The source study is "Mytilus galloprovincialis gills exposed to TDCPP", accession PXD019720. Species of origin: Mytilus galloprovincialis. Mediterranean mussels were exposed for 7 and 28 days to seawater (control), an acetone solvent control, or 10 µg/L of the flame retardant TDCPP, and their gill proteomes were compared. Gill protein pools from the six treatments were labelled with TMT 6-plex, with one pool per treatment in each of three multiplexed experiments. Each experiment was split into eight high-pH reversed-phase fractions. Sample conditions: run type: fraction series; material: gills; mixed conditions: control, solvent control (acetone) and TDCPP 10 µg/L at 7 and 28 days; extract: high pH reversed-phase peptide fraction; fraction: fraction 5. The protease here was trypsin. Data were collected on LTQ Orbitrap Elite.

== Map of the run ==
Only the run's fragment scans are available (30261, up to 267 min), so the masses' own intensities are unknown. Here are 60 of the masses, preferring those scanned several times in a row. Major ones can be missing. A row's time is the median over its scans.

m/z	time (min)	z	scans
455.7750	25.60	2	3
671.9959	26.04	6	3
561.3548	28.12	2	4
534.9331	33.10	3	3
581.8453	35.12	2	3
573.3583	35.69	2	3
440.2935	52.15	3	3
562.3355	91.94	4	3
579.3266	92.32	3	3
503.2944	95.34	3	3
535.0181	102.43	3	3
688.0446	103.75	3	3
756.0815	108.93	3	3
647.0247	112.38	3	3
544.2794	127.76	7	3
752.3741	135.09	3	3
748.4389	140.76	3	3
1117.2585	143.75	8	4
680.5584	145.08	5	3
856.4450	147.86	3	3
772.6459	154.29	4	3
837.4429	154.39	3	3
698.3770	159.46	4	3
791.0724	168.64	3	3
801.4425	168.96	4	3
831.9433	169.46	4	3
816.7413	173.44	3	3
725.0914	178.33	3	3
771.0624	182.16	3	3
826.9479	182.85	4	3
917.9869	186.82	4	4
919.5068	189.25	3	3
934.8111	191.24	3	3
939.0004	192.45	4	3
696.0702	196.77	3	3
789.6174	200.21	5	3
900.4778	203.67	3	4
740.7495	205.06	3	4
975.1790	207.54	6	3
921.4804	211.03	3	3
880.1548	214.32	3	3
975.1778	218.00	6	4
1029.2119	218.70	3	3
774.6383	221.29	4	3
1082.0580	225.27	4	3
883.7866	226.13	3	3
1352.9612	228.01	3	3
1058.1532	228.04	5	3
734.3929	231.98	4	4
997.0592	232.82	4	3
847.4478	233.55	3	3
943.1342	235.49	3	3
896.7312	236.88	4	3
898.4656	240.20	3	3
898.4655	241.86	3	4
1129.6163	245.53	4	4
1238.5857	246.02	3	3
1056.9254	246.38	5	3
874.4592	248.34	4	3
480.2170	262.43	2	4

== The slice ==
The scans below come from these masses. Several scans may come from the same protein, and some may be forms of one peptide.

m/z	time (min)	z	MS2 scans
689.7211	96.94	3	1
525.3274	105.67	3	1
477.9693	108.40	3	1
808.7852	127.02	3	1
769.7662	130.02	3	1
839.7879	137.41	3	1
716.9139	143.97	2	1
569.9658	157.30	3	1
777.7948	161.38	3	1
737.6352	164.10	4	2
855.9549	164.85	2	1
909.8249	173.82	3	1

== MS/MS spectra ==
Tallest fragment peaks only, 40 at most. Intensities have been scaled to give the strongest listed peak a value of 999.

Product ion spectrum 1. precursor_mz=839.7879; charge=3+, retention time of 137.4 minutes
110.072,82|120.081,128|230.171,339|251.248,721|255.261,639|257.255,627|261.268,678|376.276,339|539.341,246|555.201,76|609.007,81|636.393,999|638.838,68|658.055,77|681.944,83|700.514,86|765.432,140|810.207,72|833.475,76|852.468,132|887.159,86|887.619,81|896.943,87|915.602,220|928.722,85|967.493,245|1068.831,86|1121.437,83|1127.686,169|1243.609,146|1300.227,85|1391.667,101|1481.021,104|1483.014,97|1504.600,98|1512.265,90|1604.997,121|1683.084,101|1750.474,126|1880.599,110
Proposed peptide: (+229.16)-K(+229.16)ITNPDFFEDSEPYK(+229.16)
P(correct): 75%
Other possibilities: none in contention
Peak labels: 120.081: imm(F) | 230.171: intact tag | 376.276: y1 | 539.341: y2 | 636.393: y3 | 700.514: b2 | 765.432: y4 | 852.468: y5 | 915.602: b4 | 967.493: y6 | 1127.686: b6 | 1243.609: y8

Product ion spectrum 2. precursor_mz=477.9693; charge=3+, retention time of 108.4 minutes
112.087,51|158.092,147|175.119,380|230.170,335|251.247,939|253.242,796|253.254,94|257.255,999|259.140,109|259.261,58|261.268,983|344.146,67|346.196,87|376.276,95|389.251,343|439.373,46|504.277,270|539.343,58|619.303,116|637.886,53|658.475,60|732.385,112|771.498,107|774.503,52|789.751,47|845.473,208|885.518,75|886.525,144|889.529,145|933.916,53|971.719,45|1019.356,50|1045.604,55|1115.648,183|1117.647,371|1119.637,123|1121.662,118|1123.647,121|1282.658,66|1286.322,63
Proposed peptide: (+229.16)-K(+229.16)LIDDLTR
P(correct): 99%
Other possibilities: none in contention
Peak labels: 112.087: imm(R-NH3) | 158.092: y1-NH3 | 175.119: y1 | 230.170: intact tag | 259.140: y2-NH3 | 344.146: int IDD | 389.251: y3 | 504.277: y4 | 619.303: y5 | 732.385: y6 | 845.473: y7

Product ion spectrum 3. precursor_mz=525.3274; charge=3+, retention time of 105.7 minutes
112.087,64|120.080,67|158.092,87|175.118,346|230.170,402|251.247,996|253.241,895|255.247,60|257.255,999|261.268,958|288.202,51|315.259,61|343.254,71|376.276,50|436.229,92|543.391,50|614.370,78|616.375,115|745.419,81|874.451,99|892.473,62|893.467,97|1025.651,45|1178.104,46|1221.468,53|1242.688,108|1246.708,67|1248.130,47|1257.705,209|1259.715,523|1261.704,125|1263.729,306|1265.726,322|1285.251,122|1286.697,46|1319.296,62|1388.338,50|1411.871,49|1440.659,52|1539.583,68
Proposed peptide: (+229.16)-LK(+229.16)EEITNLR
P(correct): 90%
Other possibilities: none in contention
Peak labels: 112.087: imm(R-NH3) | 158.092: y1-NH3 | 175.118: y1 | 230.170: intact tag | 288.202: y2 | 315.259: a1 | 343.254: b1 | 616.375: y5 | 745.419: y6

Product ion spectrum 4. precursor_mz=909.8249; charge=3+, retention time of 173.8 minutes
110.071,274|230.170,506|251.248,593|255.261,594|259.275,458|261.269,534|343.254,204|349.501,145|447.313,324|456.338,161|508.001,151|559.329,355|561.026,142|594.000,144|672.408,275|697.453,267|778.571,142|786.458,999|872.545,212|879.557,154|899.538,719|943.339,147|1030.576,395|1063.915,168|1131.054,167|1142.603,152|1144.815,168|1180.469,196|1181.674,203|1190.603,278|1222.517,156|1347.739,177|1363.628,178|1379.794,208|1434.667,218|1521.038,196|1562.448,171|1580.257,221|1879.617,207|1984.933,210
Proposed peptide: (+229.16)-LTDLNLMC(+57.02)NEIGAVGAEHIAK(+229.16)
P(correct): 99%
Other possibilities: none in contention
Peak labels: 110.071: imm(H) | 230.170: intact tag | 343.254: b1 | 447.313: y2 | 559.329: b3 | 672.408: b4 | 697.453: y4 | 786.458: b5 | 899.538: b6 | 1030.576: b7 | 1142.603: y19²⁺ | 1181.674: y10 | 1190.603: b8

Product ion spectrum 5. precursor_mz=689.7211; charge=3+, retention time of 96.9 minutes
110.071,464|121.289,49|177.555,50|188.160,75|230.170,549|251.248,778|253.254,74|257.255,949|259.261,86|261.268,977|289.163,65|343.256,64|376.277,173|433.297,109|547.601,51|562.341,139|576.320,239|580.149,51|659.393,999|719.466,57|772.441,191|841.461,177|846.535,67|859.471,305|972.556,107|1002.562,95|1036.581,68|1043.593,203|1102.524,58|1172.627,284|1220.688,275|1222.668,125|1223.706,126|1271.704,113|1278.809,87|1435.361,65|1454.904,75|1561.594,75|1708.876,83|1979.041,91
Proposed peptide: (+229.16)-TSTGPVSIAEVHPEGK(+229.16)
P(correct): 99%
Other possibilities: none in contention
Peak labels: 110.071: imm(H) | 230.170: intact tag | 376.277: y1 | 433.297: y2 | 562.341: y3 | 576.320: b4 | 659.393: y4 | 772.441: b6 | 841.461: b7-H2O | 859.471: b7 | 972.556: b8 | 1043.593: b9 | 1172.627: b10 | 1271.704: b11

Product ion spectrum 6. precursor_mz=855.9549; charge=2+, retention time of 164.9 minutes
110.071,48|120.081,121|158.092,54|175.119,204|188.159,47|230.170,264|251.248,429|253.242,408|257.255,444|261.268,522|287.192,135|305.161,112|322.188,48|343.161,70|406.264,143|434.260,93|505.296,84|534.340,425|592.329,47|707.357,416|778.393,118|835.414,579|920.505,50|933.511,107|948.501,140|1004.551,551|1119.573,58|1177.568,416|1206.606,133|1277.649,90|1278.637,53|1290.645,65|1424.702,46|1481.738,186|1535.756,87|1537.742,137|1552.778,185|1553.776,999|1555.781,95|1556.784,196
Proposed peptide: (+229.16)-GFASDAGINDLVFR
P(correct): 99%
Other possibilities: none in contention
Peak labels: 120.081: imm(F) | 158.092: y1-NH3 | 175.119: y1 | 230.170: intact tag | 287.192: b1 | 305.161: y2-NH3 | 322.188: y2 | 343.161: int IND | 406.264: a2 | 434.260: b2 | 505.296: b3 | 534.340: y4 | 592.329: b4 | 707.357: b5 | 778.393: b6 | 835.414: b7 | 920.505: a8 | 933.511: y8 | 948.501: b8 | 1004.551: y9 | 1119.573: y10 | 1177.568: b10 | 1206.606: y11 | 1277.649: y12 | 1290.645: b11 | 1424.702: y13

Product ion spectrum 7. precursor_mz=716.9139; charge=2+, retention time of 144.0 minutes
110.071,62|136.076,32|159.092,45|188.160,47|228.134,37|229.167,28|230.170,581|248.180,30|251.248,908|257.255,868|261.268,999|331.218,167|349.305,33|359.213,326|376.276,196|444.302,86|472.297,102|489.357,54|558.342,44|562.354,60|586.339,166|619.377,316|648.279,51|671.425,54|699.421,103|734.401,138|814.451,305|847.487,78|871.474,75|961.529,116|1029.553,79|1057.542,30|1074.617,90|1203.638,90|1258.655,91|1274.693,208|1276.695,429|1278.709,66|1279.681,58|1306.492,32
Proposed peptide: (+229.16)-EINLDGWK(+229.16)
P(correct): 99%
Other possibilities: none in contention
Peak labels: 159.092: imm(W) | 230.170: intact tag | 331.218: a1 | 359.213: b1 | 376.276: y1 | 444.302: a2 | 472.297: b2 | 558.342: a3 | 562.354: y2 | 586.339: b3 | 619.377: y3 | 671.425: a4 | 699.421: b4 | 734.401: y4 | 814.451: b5 | 847.487: y5 | 871.474: b6 | 961.529: y6 | 1029.553: a7 | 1057.542: b7 | 1074.617: y7

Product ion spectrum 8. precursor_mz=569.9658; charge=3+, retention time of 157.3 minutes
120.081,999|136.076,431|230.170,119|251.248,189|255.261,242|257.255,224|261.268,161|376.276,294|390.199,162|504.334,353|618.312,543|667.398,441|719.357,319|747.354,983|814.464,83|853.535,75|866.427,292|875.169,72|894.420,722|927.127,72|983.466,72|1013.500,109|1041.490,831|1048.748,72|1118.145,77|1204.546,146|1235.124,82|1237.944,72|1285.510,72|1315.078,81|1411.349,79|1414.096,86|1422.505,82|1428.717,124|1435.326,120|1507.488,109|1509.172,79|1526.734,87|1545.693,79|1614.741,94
Proposed peptide: (+229.16)-C(+57.02)IDEFFYQK(+229.16)
P(correct): 99%
Other possibilities: none in contention
Peak labels: 120.081: imm(F) | 136.076: imm(Y) | 230.170: intact tag | 376.276: y1 | 390.199: b1 | 504.334: y2 | 618.312: b3 | 667.398: y3 | 719.357: a4 | 747.354: b4 | 814.464: y4 | 866.427: a5 | 894.420: b5 | 1013.500: a6 | 1041.490: b6 | 1204.546: b7

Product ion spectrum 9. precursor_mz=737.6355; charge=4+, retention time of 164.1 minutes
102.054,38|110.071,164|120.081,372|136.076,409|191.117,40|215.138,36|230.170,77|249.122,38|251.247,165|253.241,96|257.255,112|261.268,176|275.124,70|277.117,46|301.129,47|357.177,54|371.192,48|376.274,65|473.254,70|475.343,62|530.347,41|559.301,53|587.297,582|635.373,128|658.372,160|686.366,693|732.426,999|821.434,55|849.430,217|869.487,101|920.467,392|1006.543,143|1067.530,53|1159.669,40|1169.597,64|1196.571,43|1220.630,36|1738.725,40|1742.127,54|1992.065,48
Proposed peptide: (+229.16)-GGENVYAFEIEQVIYHHPC(+57.02)VK(+229.16)
P(correct): 99%
Other possibilities: none in contention
Peak labels: 102.054: imm(E) | 110.071: imm(H) | 120.081: imm(F) | 136.076: imm(Y) | 230.170: intact tag | 249.122: int FE-CO | 275.124: int HH | 277.117: int FE | 301.129: int YH | 357.177: int EQV | 371.192: int IEQ | 376.274: y1 | 473.254: b3 | 475.343: y2 | 559.301: a4 | 587.297: b4 | 635.373: y3 | 658.372: a5 | 686.366: b5 | 732.426: y4 | 821.434: a6 | 849.430: b6 | 869.487: y5 | 920.467: b7 | 1006.543: y6 | 1067.530: b8 | 1169.597: y7 | 1196.571: b9

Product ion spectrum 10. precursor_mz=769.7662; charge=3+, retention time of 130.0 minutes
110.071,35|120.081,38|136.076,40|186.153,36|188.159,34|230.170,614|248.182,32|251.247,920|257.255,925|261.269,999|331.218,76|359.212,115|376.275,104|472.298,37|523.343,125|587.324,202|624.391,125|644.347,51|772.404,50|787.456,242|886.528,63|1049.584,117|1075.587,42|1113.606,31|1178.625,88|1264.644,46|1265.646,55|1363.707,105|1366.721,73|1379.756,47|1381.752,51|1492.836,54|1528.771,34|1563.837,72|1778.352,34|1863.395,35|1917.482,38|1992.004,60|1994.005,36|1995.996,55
Proposed peptide: (+229.16)-ELDGQK(+229.16)EYVYTFK(+229.16)
P(correct): 99%
Other possibilities: none in contention
Peak labels: 120.081: imm(F) | 136.076: imm(Y) | 230.170: intact tag | 331.218: a1 | 359.212: b1 | 376.275: y1 | 472.298: b2 | 523.343: y2 | 587.324: b3 | 624.391: y3 | 644.347: b4 | 772.404: b5 | 787.456: y4 | 886.528: y5 | 1049.584: y6 | 1178.625: y7

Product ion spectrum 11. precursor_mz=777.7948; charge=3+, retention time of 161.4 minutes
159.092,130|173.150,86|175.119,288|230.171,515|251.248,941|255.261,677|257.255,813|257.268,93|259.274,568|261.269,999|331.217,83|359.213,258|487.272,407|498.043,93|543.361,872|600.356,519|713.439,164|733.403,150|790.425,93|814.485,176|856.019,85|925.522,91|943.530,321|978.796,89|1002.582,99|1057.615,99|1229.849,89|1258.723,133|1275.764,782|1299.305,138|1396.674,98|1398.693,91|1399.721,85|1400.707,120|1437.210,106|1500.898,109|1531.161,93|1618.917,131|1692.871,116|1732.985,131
Proposed peptide: (+229.16)-EQLLTEIPK(+229.16)YDGLVVR
P(correct): 99%
Other possibilities: none in contention
Peak labels: 175.119: y1 | 230.171: intact tag | 331.217: a1 | 359.213: b1 | 487.272: b2 | 543.361: y5 | 600.356: b3 | 713.439: b4 | 733.403: int PK(+229.16)YD | 790.425: int PK(+229.16)YDG | 814.485: b5 | 925.522: b6-H2O | 943.530: b6 | 1275.764: y9

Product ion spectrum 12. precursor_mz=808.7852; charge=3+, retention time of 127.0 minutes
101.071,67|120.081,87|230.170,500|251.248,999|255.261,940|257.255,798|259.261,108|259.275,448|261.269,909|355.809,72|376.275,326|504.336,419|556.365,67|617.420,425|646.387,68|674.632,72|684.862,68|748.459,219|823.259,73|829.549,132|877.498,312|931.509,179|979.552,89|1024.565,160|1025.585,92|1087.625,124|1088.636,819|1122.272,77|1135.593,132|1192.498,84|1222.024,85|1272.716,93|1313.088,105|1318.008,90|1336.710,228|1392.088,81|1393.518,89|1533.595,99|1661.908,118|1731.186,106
Proposed peptide: (+229.16)-K(+229.16)LEGSDPSQFEMIQK(+229.16)
P(correct): 99%
Other possibilities: none in contention
Peak labels: 101.071: imm(Q) | 120.081: imm(F) | 230.170: intact tag | 376.275: y1 | 504.336: y2 | 617.420: y3 | 748.459: y4 | 829.549: b3 | 877.498: y5 | 1024.565: y6 | 1088.636: b6 | 1135.593: y7-NH3 | 1272.716: b8 | 1336.710: y9

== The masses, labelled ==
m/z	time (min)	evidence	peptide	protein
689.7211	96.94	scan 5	(+229.16)-TSTGPVSIAEVHPEGK(+229.16)	Neurofilament medium polypeptide (Neurofilament 3) (A0A8B6BJC2)
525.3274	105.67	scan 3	(+229.16)-LK(+229.16)EEITNLR	Neurofilament medium polypeptide (Neurofilament 3) (A0A8B6BJC2)
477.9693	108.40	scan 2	(+229.16)-K(+229.16)LIDDLTR	Neurofilament medium polypeptide (Neurofilament 3) (A0A8B6BJC2)
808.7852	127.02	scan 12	(+229.16)-K(+229.16)LEGSDPSQFEMIQK(+229.16)	Cilia- and flagella-associated protein 58 central coiled coil domain-containing protein (A0A8B6DNA9)
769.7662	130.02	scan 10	(+229.16)-ELDGQK(+229.16)EYVYTFK(+229.16)	Neurofilament medium polypeptide (Neurofilament 3) (A0A8B6BJC2)
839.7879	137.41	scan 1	(+229.16)-K(+229.16)ITNPDFFEDSEPYK(+229.16) (uncertain)	-
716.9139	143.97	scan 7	(+229.16)-EINLDGWK(+229.16)	Neurofilament medium polypeptide (Neurofilament 3) (A0A8B6BJC2)
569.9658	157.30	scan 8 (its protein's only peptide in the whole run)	(+229.16)-C(+57.02)IDEFFYQK(+229.16)	Uncharacterized protein (A0A8B6GZT6) (rests on one peptide)
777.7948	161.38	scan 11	(+229.16)-EQLLTEIPK(+229.16)YDGLVVR	D-3-phosphoglycerate dehydrogenase (A0A8B6CAF7)
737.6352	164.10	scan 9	(+229.16)-GGENVYAFEIEQVIYHHPC(+57.02)VK(+229.16)	AMP-binding enzyme C-terminal domain-containing protein (A0A8B6BU03)
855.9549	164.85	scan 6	(+229.16)-GFASDAGINDLVFR	Neurofilament medium polypeptide (Neurofilament 3) (A0A8B6BJC2)
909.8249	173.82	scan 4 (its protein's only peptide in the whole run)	(+229.16)-LTDLNLMC(+57.02)NEIGAVGAEHIAK(+229.16)	Uncharacterized protein (A0A8B6DHB8) (rests on one peptide)

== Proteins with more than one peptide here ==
- Scans 2, 3, 5, 6, 7 and 10: 6 peptides of Neurofilament medium polypeptide (Neurofilament 3) (MGAL_10B066059, A0A8B6BJC2). These scans cover residues 166-173, 414-422, 593-608, 621-628, 632-644 and 660-673 of its 706 residues.